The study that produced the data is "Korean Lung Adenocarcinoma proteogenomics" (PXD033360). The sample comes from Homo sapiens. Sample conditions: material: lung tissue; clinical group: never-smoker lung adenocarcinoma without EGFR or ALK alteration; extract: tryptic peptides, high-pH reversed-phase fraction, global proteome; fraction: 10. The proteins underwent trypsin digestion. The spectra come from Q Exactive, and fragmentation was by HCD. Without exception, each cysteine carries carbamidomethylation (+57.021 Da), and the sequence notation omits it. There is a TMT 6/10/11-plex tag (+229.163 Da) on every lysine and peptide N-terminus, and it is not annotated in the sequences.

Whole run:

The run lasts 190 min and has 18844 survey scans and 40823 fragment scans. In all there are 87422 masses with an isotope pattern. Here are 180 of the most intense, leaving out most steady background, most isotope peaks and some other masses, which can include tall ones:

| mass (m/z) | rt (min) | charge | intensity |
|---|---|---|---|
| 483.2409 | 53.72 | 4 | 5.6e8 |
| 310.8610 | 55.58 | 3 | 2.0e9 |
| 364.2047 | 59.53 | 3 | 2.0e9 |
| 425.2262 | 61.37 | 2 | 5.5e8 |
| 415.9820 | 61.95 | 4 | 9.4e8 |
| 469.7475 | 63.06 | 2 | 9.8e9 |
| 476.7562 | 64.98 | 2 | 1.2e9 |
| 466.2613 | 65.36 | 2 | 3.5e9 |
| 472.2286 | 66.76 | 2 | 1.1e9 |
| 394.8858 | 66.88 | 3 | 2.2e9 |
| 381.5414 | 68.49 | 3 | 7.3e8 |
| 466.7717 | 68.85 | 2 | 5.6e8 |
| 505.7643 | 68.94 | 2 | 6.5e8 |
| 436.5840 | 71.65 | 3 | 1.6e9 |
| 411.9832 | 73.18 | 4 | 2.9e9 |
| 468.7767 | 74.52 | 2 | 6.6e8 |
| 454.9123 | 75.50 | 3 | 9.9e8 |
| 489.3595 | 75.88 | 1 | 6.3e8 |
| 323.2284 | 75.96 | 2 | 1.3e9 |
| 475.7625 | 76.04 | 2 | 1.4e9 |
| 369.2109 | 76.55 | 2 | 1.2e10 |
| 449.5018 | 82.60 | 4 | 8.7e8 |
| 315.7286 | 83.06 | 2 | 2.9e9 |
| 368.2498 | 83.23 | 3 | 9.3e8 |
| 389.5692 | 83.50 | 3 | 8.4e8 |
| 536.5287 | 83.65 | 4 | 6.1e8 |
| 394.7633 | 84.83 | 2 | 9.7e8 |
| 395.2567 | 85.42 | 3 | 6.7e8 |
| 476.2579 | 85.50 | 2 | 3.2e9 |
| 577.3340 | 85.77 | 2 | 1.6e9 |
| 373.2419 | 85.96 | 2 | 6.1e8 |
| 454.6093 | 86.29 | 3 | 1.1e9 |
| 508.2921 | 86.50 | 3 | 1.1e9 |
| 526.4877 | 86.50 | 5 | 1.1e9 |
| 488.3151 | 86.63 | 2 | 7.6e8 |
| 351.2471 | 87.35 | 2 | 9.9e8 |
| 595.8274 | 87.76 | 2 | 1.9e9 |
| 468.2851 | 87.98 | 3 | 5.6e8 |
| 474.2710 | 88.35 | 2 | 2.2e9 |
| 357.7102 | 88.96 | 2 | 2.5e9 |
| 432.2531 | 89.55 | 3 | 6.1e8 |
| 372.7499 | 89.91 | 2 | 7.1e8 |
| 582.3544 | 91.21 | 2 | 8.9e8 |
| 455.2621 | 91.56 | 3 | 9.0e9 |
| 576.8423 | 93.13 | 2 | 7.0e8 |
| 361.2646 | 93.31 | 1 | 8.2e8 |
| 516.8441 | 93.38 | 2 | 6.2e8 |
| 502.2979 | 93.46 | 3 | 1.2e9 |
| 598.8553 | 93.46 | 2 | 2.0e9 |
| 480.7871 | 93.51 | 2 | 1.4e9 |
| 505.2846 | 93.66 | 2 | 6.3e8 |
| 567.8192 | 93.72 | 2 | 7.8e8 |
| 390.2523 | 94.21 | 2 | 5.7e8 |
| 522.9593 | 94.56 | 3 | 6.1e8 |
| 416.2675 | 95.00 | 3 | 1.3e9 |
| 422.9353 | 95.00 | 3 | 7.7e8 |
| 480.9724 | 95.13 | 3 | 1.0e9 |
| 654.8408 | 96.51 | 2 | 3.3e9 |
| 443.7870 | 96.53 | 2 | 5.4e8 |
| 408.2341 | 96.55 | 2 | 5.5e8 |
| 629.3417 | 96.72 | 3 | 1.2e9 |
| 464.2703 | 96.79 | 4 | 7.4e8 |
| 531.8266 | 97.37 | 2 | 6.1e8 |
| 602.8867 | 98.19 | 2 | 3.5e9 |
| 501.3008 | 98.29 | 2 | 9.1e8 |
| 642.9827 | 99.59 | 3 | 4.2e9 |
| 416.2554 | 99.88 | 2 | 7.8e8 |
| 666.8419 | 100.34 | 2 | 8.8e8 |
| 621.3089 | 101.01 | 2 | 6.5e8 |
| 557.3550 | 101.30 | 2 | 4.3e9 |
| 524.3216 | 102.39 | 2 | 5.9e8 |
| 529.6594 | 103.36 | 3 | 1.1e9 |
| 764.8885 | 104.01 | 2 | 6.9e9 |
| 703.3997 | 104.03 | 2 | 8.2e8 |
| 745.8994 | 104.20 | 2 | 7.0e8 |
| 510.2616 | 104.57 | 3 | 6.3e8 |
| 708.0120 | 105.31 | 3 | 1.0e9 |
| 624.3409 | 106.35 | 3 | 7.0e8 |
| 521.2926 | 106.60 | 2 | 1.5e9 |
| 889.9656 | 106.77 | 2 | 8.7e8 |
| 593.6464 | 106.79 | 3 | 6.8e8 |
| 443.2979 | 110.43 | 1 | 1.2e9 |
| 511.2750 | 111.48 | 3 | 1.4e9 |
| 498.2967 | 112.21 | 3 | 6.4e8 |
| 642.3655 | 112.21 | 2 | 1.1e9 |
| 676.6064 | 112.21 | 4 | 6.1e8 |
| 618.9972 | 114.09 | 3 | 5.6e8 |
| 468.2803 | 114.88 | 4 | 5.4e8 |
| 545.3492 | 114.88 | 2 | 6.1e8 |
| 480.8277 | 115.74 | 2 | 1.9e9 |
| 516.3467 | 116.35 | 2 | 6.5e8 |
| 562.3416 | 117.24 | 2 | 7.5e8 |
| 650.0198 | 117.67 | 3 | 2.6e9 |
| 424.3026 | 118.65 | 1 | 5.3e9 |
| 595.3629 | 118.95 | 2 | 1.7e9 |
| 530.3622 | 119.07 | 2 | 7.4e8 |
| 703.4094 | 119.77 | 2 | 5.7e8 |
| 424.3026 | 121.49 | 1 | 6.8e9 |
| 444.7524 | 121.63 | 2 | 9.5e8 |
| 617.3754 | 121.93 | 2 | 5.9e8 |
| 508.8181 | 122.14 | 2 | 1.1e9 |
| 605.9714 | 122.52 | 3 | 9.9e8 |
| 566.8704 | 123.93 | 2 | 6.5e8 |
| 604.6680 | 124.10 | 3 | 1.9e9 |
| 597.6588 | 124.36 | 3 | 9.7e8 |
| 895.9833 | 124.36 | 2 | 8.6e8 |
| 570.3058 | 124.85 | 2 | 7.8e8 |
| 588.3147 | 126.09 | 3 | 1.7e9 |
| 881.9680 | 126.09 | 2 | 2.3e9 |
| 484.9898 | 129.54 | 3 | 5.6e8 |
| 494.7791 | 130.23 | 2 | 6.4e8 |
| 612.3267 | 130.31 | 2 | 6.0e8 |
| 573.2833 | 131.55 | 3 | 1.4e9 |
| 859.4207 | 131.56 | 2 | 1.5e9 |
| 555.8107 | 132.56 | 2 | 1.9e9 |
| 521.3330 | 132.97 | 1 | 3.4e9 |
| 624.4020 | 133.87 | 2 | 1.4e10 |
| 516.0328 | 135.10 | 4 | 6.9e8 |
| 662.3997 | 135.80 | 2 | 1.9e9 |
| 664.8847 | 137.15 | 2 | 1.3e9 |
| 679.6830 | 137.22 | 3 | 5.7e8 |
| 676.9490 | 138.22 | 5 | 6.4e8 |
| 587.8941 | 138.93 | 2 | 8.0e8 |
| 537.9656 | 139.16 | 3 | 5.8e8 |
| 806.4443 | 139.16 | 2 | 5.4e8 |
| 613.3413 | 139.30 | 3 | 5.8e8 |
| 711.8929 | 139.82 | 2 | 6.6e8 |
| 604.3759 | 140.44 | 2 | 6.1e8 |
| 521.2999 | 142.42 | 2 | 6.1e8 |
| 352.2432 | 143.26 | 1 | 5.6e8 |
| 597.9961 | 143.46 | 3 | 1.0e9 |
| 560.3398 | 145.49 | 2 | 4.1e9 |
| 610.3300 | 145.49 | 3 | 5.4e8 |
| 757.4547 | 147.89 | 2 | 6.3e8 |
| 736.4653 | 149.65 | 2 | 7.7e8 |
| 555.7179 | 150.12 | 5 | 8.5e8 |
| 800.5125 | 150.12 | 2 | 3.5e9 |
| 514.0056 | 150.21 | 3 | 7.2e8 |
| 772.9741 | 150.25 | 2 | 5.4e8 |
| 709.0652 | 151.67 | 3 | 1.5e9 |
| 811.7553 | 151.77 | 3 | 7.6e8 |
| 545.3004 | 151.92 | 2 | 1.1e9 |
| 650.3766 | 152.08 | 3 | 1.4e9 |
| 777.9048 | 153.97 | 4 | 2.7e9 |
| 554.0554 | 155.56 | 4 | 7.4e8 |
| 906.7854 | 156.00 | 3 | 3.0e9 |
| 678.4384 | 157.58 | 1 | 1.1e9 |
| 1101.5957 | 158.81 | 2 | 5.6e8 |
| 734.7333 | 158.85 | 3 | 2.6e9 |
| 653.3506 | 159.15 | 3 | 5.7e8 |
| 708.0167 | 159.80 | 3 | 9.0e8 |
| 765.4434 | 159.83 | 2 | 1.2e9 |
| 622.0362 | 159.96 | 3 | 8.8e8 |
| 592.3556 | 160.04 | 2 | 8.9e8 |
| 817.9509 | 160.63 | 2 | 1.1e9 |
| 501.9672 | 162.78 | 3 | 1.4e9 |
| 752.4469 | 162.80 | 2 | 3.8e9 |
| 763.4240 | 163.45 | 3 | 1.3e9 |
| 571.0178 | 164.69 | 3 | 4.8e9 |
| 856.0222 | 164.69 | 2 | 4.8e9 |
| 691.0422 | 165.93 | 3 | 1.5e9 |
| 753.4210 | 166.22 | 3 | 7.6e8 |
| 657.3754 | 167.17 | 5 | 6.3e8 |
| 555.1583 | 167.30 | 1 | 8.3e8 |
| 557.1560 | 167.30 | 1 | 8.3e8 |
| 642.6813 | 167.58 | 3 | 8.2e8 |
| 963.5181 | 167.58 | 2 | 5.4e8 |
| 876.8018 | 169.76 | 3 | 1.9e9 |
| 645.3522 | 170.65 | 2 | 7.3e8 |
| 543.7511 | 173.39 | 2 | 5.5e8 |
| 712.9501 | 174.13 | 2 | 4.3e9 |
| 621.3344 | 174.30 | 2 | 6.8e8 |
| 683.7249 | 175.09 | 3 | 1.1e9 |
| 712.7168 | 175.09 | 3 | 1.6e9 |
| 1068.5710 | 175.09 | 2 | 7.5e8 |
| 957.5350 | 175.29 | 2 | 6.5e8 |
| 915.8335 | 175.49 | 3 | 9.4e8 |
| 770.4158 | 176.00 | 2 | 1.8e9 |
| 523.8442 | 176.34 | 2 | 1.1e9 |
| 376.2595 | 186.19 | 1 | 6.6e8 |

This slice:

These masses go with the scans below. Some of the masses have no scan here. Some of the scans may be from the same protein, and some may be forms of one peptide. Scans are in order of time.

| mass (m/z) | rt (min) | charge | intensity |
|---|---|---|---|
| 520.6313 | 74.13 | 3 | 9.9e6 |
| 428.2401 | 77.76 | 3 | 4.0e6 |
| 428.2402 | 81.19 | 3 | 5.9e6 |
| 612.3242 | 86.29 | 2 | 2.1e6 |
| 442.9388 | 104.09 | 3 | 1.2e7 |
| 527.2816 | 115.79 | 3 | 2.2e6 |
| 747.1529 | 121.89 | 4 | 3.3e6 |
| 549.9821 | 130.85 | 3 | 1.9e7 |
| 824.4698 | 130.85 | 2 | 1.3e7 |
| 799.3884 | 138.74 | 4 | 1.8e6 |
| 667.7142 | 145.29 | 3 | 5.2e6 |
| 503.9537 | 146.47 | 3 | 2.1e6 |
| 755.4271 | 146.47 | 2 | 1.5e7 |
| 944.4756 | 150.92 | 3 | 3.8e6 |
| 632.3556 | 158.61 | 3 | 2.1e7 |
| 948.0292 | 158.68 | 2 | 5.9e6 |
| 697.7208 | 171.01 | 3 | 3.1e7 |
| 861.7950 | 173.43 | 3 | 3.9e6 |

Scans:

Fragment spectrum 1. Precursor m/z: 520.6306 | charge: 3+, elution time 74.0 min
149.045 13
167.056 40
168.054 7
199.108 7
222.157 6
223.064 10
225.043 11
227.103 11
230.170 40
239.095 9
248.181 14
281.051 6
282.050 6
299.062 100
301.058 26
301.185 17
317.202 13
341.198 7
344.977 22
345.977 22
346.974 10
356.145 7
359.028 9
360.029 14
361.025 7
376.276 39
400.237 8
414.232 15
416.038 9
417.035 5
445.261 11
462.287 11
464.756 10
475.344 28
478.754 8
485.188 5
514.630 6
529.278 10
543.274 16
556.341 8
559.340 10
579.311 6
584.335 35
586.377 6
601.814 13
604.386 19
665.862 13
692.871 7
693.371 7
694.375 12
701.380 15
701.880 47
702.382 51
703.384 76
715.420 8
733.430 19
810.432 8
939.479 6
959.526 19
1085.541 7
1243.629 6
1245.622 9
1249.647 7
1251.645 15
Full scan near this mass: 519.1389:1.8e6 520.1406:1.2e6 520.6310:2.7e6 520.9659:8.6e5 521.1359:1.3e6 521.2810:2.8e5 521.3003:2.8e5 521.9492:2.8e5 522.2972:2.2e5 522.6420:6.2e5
Call: SQRPEEEVK 0.99
Protein: TATA element modulatory factor (TMF1, P82094)
Annotated peaks:
376.28	y1
475.34	y2
604.39	y3
733.43	y4
959.53	y6
317.20	b1
445.26	b2
301.19	b3++
414.23	b5++
478.75	b6++
1085.54	b7
543.27	b7++
586.38	y3-H2O
715.42	y4-H2O
584.34	b3-NH3
341.20	b4-NH3++
810.43	b5-NH3
939.48	b6-NH3
514.63	parent-H2O+++
356.15	int. PEE
485.19	int. PEEE
230.17	whole tag

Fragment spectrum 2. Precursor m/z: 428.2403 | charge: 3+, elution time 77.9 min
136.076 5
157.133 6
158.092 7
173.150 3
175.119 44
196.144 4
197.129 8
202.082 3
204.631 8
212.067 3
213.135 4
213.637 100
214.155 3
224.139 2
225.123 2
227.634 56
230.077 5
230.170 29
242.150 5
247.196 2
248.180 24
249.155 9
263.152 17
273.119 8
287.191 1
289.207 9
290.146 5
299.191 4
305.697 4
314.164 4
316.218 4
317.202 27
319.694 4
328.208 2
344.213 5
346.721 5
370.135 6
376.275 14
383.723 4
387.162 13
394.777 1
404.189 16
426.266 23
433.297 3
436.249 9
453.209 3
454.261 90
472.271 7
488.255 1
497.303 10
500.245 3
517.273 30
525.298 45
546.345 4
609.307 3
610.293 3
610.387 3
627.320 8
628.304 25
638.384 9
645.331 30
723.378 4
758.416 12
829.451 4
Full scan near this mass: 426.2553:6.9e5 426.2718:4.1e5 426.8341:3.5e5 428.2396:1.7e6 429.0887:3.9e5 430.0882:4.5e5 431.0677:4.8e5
Call: SHALQLNN[Deamidated]R 0.99
Protein: Complement C4-A (C4A, P0C0L4) (or a close relative)
Annotated peaks:
175.12	y1
290.15	y2
404.19	y3
517.27	y4
645.33	y5
758.42	y6
829.45	y7
317.20	b1
454.26	b2
227.63	b2++
525.30	b3
263.15	b3++
638.38	b4
319.69	b4++
383.72	b5++
158.09	y1-NH3
273.12	y2-NH3
387.16	y3-NH3
500.25	y4-NH3
628.30	y5-NH3
436.25	b2-H2O
289.21	a1
426.27	a2
497.30	a3
610.39	a4
202.08	int. NN[Deamidated]-CO
214.16	int. LQ-CO
230.08	int. NN[Deamidated]
242.15	int. LQ
230.17	whole tag

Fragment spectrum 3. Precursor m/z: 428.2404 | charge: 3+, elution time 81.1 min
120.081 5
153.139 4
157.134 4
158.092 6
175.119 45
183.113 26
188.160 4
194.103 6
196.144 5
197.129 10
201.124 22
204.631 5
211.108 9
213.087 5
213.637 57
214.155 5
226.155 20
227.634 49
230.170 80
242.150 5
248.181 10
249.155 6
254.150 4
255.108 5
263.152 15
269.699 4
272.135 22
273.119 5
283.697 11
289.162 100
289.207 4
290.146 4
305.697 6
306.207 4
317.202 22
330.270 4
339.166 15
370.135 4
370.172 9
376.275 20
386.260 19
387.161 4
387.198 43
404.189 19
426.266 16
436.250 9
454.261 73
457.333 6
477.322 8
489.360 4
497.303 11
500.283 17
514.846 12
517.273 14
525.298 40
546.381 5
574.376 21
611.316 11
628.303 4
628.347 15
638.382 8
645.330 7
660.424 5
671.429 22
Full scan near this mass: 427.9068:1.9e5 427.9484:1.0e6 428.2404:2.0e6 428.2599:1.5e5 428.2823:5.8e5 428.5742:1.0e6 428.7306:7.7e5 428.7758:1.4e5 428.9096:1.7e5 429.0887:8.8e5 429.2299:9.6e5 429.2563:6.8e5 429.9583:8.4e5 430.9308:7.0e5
Same precursor as scan 2, but 3 min later. A modification may sit on another residue here, which would move the fragments between the two sites. The peaks in common include that scan's b2++, b3, b3++, b4, y1, y3, y4 and y5.
Call: SHALQLN[Deamidated]NR 0.70; or SHALQLNN[Deamidated]R 0.25
Protein: Complement C4-A (C4A, P0C0L4) (or a close relative)
Annotated peaks under the best match:
175.12	y1
289.16	y2
404.19	y3
517.27	y4
645.33	y5
317.20	b1
454.26	b2
227.63	b2++
525.30	b3
263.15	b3++
638.38	b4
158.09	y1-NH3
272.14	y2-NH3
387.16	y3-NH3
628.30	y5-NH3
436.25	b2-H2O
254.15	b3-H2O++
289.21	a1
426.27	a2
497.30	a3
214.16	int. LQ-CO
242.15	int. LQ
230.17	whole tag

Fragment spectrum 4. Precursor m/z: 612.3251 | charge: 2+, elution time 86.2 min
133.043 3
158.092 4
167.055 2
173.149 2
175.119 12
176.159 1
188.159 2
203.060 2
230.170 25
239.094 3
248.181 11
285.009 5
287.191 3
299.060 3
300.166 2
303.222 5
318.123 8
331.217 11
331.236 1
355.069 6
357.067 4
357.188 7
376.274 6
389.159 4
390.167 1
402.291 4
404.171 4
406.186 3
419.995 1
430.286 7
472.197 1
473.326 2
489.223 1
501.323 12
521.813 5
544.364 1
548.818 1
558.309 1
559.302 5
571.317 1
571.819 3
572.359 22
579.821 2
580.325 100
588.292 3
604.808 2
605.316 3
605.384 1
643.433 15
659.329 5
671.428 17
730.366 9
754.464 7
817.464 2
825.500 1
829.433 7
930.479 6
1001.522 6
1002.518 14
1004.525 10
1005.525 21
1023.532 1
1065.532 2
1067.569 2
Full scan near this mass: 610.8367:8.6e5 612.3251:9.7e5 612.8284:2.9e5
Call: TVAAVM[Oxidation]ACR 0.99
Protein: ER membrane protein complex subunit 1 (EMC1, Q8N766)
Annotated peaks:
175.12	y1
406.19	y3
331.22	b1
430.29	b2
501.32	b3
572.36	b4
671.43	b5
158.09	y1-NH3
318.12	y2-NH3
389.16	y3-NH3
489.22	y4-CH4SO
588.29	y5-CH4SO
659.33	y6-CH4SO
730.37	y7-CH4SO
829.43	y8-CH4SO
754.46	b6-CH4SO
825.50	b7-CH4SO
303.22	a1
402.29	a2
473.33	a3
544.36	a4
643.43	a5
580.33	parent-CH4SO++
133.04	immonium C(cam)
230.17	whole tag

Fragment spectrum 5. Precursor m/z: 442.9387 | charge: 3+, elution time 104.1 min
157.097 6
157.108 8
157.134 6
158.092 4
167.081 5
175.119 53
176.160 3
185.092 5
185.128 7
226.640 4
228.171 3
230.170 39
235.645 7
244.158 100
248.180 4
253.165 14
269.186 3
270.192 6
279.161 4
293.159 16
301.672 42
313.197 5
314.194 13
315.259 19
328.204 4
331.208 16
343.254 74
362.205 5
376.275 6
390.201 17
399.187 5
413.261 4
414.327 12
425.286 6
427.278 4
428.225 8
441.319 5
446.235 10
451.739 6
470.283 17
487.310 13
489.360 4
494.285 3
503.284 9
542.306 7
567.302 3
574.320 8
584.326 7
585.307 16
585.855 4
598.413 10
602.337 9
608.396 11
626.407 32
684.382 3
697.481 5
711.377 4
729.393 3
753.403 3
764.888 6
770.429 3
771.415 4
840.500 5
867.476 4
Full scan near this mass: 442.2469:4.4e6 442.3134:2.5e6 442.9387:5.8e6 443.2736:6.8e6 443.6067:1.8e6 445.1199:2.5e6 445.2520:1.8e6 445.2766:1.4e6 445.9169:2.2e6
Call: LVPSVN[Deamidated]GVRR 0.99
Protein: C-1-tetrahydrofolate synthase, cytoplasmic (MTHFD1, P11586)
Annotated peaks:
175.12	y1
487.31	y4
244.16	y4++
602.34	y5
301.67	y5++
343.25	b1
626.41	b4
840.50	b6
157.11	y1-H2O
158.09	y1-NH3
314.19	y2-NH3
413.26	y3-NH3
470.28	y4-NH3
235.65	y4-NH3++
585.31	y5-NH3
293.16	y5-NH3++
684.38	y6-NH3
770.43	y7-H2O
771.42	y7-NH3
867.48	y8-H2O
608.40	b4-H2O
315.26	a1
414.33	a2
598.41	a4
157.10	int. GV
167.08	int. PS-H2O
185.09	int. PS
313.20	int. GVR
399.19	int. PSVN[Deamidated]
428.23	int. N[Deamidated]GVR
230.17	whole tag

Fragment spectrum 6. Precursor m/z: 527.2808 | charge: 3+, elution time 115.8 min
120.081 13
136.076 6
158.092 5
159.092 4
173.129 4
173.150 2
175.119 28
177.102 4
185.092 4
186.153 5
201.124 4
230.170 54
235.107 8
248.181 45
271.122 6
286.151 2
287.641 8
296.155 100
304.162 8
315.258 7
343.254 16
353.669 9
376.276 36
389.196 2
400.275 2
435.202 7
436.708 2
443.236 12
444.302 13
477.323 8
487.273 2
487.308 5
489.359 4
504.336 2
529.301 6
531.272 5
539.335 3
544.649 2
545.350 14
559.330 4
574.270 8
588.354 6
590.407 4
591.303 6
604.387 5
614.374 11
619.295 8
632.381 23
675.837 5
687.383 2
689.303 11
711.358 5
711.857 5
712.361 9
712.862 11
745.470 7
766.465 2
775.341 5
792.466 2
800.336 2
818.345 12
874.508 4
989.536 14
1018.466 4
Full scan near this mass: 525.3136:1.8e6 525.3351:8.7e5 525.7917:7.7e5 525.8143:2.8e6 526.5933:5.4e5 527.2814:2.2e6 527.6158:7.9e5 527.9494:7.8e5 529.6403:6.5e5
Call: LTTSLEDMRER 0.99
Protein: C-1-tetrahydrofolate synthase, cytoplasmic (MTHFD1, P11586)
Annotated peaks:
175.12	y1
304.16	y2
591.30	y4
296.16	y4++
353.67	y5++
619.30	y10++
343.25	b1
444.30	b2
545.35	b3
632.38	b4
745.47	b5
874.51	b6
989.54	b7
158.09	y1-NH3
286.15	y2-H2O
443.24	y3-NH3
287.64	y4-NH3++
689.30	y5-NH3
818.35	y6-NH3
1018.47	y8-NH3
614.37	b4-H2O
315.26	a1
604.39	a4
173.13	int. SL-CO
201.12	int. SL
230.17	whole tag

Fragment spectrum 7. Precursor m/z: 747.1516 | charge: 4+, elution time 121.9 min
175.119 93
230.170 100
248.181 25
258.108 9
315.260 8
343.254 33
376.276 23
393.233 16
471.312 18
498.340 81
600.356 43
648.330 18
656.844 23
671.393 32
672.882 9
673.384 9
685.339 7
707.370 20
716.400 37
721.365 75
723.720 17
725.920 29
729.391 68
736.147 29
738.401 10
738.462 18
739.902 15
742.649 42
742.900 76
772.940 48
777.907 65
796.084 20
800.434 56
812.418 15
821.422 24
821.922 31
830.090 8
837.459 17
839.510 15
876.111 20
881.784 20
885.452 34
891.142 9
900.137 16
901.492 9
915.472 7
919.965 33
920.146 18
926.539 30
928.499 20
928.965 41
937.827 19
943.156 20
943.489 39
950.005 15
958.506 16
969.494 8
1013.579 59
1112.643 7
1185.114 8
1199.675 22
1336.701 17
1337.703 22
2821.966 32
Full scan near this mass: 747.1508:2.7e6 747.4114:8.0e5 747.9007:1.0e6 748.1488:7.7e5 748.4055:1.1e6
Call: LQEAENRNQELSQSVSSTTRPLLR 0.99
Protein: TATA element modulatory factor (TMF1, P82094)
Annotated peaks:
175.12	y1
498.34	y4
672.88	y12++
716.40	y13++
772.94	y14++
837.46	y15++
901.49	y16++
958.51	y17++
729.39	y19+++
796.08	y21+++
881.78	y23+++
343.25	b1
471.31	b2
600.36	b3
671.39	b4
800.43	b5
656.84	b9++
721.37	b10++
777.91	b11++
821.42	b12++
885.45	b13++
928.97	b14++
830.09	b20+++
900.14	b22+++
937.83	b23+++
738.46	y6-NH3
839.51	y7-NH3
926.54	y8-NH3
1013.58	y9-NH3
1112.64	y10-NH3
1199.68	y11-NH3
950.01	y17-NH3++
1185.11	y21-NH3++
648.33	b9-NH3++
812.42	b12-H2O++
919.97	b14-H2O++
969.49	b15-H2O++
315.26	a1
742.65	parent-H2O++++
742.90	parent-NH3++++
258.11	int. QE
230.17	whole tag
673.38	y12++ isotope
821.92	b12++ isotope

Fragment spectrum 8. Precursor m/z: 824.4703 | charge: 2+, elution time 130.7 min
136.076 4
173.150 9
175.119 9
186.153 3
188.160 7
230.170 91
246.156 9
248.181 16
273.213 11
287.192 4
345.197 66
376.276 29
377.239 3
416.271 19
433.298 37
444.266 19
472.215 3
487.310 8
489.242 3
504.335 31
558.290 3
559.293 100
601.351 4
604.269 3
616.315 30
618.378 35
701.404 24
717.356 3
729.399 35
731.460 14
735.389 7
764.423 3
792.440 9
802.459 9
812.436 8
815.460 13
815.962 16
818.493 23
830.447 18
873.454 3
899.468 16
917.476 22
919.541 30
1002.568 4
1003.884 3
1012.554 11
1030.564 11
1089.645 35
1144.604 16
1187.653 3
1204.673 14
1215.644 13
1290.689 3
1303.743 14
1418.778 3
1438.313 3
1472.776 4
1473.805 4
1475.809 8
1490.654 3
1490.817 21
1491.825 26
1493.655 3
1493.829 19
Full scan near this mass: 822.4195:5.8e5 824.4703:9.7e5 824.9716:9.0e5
Call: DVDGLTSINAGK 0.99
Protein: C-1-tetrahydrofolate synthase, cytoplasmic (MTHFD1, P11586)
Annotated peaks:
376.28	y1
433.30	y2
504.34	y3
618.38	y4
731.46	y5
818.49	y6
919.54	y7
1089.65	y9
1204.67	y10
1303.74	y11
345.20	b1
444.27	b2
559.29	b3
616.32	b4
729.40	b5
830.45	b6
917.48	b7
1030.56	b8
1144.60	b9
1215.64	b10
487.31	y3-NH3
601.35	y4-NH3
1187.65	y10-NH3
812.44	b6-H2O
899.47	b7-H2O
1012.55	b8-H2O
416.27	a2
701.40	a5
1002.57	a8
815.46	parent-H2O++
815.96	parent-NH3++
230.17	whole tag

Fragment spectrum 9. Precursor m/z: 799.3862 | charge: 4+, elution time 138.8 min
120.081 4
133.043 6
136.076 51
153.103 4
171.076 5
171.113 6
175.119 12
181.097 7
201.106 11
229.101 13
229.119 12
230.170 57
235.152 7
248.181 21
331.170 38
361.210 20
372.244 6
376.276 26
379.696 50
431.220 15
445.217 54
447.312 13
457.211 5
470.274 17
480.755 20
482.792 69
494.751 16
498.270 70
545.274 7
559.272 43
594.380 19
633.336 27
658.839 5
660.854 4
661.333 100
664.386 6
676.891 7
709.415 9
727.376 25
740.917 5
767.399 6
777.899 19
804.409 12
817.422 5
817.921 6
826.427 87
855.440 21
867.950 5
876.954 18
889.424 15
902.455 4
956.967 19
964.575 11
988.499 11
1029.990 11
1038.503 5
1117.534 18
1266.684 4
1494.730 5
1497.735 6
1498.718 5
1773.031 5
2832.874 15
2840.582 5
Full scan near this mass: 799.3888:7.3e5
Call: MHYPMVEYCTPTTSGEDVRDFAK with an M+2 precursor 0.99
Protein: Dystrophin (DMD, P11532)
Annotated peaks:
376.28	y1
447.31	y2
594.38	y3
964.58	y6
482.79	y6++
633.34	y9++
727.38	y11++
777.90	y12++
826.43	y13++
876.95	y14++
956.97	y15++
1038.50	y16++
361.21	b1
498.27	b2
661.33	b3
331.17	b3++
379.70	b4++
889.42	b5
445.22	b5++
988.50	b6
494.75	b6++
1117.53	b7
559.27	b7++
817.42	y13-H2O++
817.92	y13-NH3++
867.95	y14-H2O++
1029.99	y16-NH3++
470.27	a2
201.11	int. PM-CO
229.10	int. PM
229.12	int. VE
457.21	int. PMVE
120.08	immonium F
133.04	immonium C(cam)
136.08	immonium Y
230.17	whole tag

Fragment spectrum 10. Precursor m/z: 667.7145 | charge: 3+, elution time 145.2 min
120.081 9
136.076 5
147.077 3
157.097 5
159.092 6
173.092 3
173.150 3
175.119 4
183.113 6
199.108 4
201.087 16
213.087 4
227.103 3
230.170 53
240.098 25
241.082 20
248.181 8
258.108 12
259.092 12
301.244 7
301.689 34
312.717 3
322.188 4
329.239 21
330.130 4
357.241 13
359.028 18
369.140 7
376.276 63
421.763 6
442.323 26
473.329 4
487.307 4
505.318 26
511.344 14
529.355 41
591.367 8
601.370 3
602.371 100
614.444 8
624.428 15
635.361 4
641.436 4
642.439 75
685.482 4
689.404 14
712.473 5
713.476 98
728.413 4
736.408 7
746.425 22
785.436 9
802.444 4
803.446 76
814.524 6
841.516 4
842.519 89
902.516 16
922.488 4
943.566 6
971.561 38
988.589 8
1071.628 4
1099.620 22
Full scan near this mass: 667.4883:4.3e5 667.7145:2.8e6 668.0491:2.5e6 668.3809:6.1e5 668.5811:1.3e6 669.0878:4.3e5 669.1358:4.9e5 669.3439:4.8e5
Call: VLSLAQ[Deamidated]EQVGGSPEK 0.99
Protein: Complement C4-A (C4A, P0C0L4) (or a close relative)
Annotated peaks:
376.28	y1
505.32	y2
602.37	y3
301.69	y3++
689.40	y4
746.43	y5
803.45	y6
902.52	y7
329.24	b1
442.32	b2
529.36	b3
642.44	b4
713.48	b5
842.52	b6
971.56	b7
1099.62	b8
487.31	y2-H2O
728.41	y5-H2O
785.44	y6-H2O
511.34	b3-H2O
624.43	b4-H2O
301.24	a1
614.44	a4
685.48	a5
814.52	a6
943.57	a7
1071.63	a8
157.10	int. VG
173.09	int. AQ[Deamidated]-CO
199.11	int. PE-CO
201.09	int. AQ[Deamidated]
227.10	int. PE
240.10	int. EQ-H2O
241.08	int. Q[Deamidated]E-H2O
258.11	int. EQ
259.09	int. Q[Deamidated]E
330.13	int. AQ[Deamidated]E
230.17	whole tag

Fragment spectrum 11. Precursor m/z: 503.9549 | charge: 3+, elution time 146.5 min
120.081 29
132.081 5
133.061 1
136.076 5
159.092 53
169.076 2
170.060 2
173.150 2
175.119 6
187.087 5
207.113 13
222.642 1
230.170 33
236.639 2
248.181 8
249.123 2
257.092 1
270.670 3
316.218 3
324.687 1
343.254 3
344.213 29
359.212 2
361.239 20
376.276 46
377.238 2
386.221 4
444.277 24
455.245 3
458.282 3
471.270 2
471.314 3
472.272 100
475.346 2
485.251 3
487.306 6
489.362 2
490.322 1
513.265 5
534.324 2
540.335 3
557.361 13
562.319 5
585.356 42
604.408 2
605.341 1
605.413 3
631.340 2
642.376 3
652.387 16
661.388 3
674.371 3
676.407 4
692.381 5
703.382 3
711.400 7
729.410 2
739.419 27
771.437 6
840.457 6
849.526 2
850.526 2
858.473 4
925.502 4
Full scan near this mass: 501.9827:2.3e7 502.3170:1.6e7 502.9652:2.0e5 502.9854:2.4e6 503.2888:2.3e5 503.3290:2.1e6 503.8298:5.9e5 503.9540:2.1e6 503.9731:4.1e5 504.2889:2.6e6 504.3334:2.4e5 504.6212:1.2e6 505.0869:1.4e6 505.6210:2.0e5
Call: NQIWSFEK 0.99
Protein: Polypeptide N-acetylgalactosaminyltransferase 4 (GALNT4, Q8N4A0)
Annotated peaks:
376.28	y1
652.39	y3
739.42	y4
925.50	y5
344.21	b1
472.27	b2
585.36	b3
771.44	b4
858.47	b5
487.31	y2-H2O
455.25	b2-NH3
840.46	b5-H2O
316.22	a1
444.28	a2
557.36	a3
120.08	immonium F
159.09	immonium W
230.17	whole tag

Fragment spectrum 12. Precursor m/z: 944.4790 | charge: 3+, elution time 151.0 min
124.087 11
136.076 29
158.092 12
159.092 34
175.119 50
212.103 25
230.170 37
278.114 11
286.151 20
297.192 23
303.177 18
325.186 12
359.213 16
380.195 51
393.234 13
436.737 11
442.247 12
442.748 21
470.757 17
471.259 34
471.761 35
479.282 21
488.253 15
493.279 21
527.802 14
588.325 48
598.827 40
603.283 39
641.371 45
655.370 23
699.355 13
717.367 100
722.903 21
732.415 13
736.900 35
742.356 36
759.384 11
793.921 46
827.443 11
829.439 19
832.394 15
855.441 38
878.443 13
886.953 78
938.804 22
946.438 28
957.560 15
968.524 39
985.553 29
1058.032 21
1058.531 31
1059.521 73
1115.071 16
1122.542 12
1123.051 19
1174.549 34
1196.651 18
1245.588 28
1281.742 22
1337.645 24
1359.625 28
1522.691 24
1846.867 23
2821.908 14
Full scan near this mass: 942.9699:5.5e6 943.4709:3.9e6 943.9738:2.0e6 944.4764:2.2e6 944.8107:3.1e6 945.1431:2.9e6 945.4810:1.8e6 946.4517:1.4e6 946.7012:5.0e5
Call: EEDRIIPGGIYNADLNDEWVQR 0.99
Protein: Cystatin-SN (CST1, P01037)
Annotated peaks:
175.12	y1
303.18	y2
588.33	y4
717.37	y5
832.39	y6
946.44	y7
1059.52	y8
1174.55	y9
1245.59	y10
1359.63	y11
1522.69	y12
1846.87	y16
1115.07	y19++
359.21	b1
488.25	b2
603.28	b3
759.38	b4
380.20	b4++
436.74	b5++
985.55	b6
493.28	b6++
1196.65	b9
598.83	b9++
655.37	b10++
736.90	b11++
793.92	b12++
829.44	b13++
886.95	b14++
1058.03	b17++
1122.54	b18++
158.09	y1-NH3
286.15	y2-NH3
699.36	y5-H2O
742.36	b4-NH3
855.44	b5-NH3
968.52	b6-NH3
878.44	b14-NH3++
957.56	a6
938.80	parent-NH3+++
212.10	int. PGG
278.11	int. YN
325.19	int. IPGG
136.08	immonium Y
159.09	immonium W
230.17	whole tag
1058.53	b17++ isotope
1123.05	b18++ isotope

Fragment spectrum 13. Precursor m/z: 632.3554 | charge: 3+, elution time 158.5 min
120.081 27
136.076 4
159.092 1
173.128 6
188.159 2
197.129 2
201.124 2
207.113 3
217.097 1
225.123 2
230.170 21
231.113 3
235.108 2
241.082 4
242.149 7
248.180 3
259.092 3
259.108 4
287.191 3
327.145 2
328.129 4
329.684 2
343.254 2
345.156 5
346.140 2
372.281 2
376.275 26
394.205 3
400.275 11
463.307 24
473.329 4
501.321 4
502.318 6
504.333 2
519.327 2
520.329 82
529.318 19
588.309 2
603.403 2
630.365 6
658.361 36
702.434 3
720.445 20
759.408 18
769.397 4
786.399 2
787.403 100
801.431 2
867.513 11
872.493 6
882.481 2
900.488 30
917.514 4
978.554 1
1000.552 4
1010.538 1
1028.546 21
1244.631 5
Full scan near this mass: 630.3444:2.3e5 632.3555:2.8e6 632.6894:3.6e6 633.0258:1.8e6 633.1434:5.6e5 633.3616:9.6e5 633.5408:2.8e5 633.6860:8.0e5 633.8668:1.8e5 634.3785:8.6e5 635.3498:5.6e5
Call: GLEEELQFSLGSK 0.99
Protein: Complement C4-A (C4A, P0C0L4) (or a close relative)
Annotated peaks:
376.28	y1
463.31	y2
520.33	y3
720.45	y5
867.51	y6
287.19	b1
400.28	b2
529.32	b3
658.36	b4
787.40	b5
900.49	b6
1028.55	b7
502.32	y3-H2O
702.43	y5-H2O
978.55	y7-NH3
769.40	b5-H2O
882.48	b6-H2O
1010.54	b7-H2O
1244.63	b9-H2O
372.28	a2
501.32	a3
630.37	a4
759.41	a5
872.49	a6
1000.55	a7
173.13	int. SL-CO
201.12	int. SL
207.11	int. FS-CO
217.10	int. FS-H2O
235.11	int. FS
241.08	int. EE-H2O
242.15	int. LQ
259.09	int. EE
120.08	immonium F
230.17	whole tag

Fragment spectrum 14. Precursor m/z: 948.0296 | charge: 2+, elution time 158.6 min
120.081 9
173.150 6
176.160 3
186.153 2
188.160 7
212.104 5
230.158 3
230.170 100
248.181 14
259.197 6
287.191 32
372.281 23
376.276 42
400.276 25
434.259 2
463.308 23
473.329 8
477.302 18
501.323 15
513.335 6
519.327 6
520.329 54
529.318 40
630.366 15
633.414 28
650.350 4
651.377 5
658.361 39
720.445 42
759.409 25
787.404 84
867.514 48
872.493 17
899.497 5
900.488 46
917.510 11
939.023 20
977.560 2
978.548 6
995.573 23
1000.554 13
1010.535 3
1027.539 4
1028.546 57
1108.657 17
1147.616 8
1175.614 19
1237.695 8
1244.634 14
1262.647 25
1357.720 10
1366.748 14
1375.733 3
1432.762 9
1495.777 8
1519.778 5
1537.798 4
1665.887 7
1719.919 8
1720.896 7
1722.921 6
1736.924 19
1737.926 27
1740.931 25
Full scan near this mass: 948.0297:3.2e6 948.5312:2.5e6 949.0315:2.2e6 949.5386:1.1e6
The same neutral mass as scan 13, in a different charge state and at about the same time. The peaks in common include that scan's b5, b6, b7, y1, y2, y3, y5 and y6.
Call: GLEEELQFSLGSK 0.99
Protein: Complement C4-A (C4A, P0C0L4) (or a close relative)
Annotated peaks:
376.28	y1
463.31	y2
520.33	y3
633.41	y4
720.45	y5
867.51	y6
434.26	y6++
995.57	y7
1108.66	y8
1237.70	y9
1366.75	y10
1495.78	y11
287.19	b1
400.28	b2
529.32	b3
658.36	b4
787.40	b5
900.49	b6
1028.55	b7
1175.61	b8
1262.65	b9
1375.73	b10
1432.76	b11
1519.78	b12
977.56	y7-H2O
978.55	y7-NH3
1010.54	b7-H2O
1244.63	b9-H2O
1357.72	b10-H2O
259.20	a1
372.28	a2
501.32	a3
630.37	a4
759.41	a5
872.49	a6
1000.55	a7
1147.62	a8
939.02	parent-H2O++
120.08	immonium F
230.17	whole tag

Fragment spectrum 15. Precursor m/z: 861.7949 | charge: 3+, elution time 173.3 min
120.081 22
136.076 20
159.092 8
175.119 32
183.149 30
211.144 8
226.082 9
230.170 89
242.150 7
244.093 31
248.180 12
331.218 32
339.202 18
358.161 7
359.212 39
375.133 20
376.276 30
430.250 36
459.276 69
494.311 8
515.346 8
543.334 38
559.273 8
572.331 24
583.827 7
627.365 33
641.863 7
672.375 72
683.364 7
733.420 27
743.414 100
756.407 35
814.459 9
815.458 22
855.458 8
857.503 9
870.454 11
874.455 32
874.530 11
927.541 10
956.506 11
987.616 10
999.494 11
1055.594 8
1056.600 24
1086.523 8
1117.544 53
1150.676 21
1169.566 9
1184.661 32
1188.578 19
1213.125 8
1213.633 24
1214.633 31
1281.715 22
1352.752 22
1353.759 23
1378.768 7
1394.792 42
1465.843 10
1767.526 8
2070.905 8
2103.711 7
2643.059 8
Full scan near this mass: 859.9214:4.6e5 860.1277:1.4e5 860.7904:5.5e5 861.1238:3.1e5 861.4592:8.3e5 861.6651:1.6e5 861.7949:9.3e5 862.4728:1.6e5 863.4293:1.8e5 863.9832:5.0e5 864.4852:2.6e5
Call: EALEAMQDLAMYINEVKR with an M+1 precursor 0.99
Protein: Guanine nucleotide exchange factor VAV2 (VAV2, P52735)
Annotated peaks:
175.12	y1
874.53	y5
987.62	y6
494.31	y6++
1150.68	y7
1281.72	y8
1352.75	y9
1465.84	y10
733.42	y10++
359.21	b1
430.25	b2
543.33	b3
672.38	b4
743.41	b5
874.46	b6
1117.54	b8
857.50	y5-NH3
331.22	a1
855.46	parent-H2O+++
244.09	int. QD
375.13	int. MQD
136.08	immonium Y
230.17	whole tag
1353.76	y9 isotope

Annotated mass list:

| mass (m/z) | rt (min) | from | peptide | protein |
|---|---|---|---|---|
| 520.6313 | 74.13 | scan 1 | SQRPEEEVK | TMF1 |
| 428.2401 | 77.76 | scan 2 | SHALQLNN[Deamidated]R | C4A (or a close relative) |
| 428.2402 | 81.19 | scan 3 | SHALQLN[Deamidated]NR (site uncertain) | C4A (or a close relative) |
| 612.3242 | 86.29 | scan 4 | TVAAVM[Oxidation]ACR | EMC1 |
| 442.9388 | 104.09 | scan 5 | LVPSVN[Deamidated]GVRR | MTHFD1 |
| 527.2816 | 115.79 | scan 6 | LTTSLEDMRER | MTHFD1 |
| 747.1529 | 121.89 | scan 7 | LQEAENRNQELSQSVSSTTRPLLR | TMF1 |
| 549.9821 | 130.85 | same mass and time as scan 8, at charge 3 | DVDGLTSINAGK | MTHFD1 |
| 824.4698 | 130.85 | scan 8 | DVDGLTSINAGK | MTHFD1 |
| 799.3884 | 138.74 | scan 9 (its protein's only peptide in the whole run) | MHYPMVEYCTPTTSGEDVRDFAK with an M+2 precursor | DMD (rests on one peptide) |
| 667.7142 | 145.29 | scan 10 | VLSLAQ[Deamidated]EQVGGSPEK | C4A (or a close relative) |
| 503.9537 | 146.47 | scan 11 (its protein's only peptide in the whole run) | NQIWSFEK | GALNT4 (rests on one peptide) |
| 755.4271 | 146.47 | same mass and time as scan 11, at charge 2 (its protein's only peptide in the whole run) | NQIWSFEK | GALNT4 (rests on one peptide) |
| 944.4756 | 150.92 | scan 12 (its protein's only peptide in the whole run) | EEDRIIPGGIYNADLNDEWVQR | CST1 (rests on one peptide) |
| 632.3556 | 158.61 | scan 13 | GLEEELQFSLGSK | C4A (or a close relative) |
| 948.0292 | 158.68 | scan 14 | GLEEELQFSLGSK | C4A (or a close relative) |
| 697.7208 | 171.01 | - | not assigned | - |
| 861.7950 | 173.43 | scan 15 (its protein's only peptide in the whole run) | EALEAMQDLAMYINEVKR with an M+1 precursor | VAV2 (rests on one peptide) |

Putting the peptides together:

- Scans 1 and 7: 2 peptides of TATA element modulatory factor (TMF1, P82094). These scans cover residues 122-130 and 750-773 of its 1093 residues.
- Scans 2, 3, 10, 13 and 14: 3 peptides of Complement C4-A (C4A, P0C0L4). These scans cover residues 1085-1099, 1341-1349 and 1353-1365 of its 1744 residues. Each could also come from a close relative.
- Scans 5, 6 and 8: 3 peptides of C-1-tetrahydrofolate synthase, cytoplasmic (MTHFD1, P11586). These scans cover residues 123-134, 479-488 and 575-585 of its 935 residues.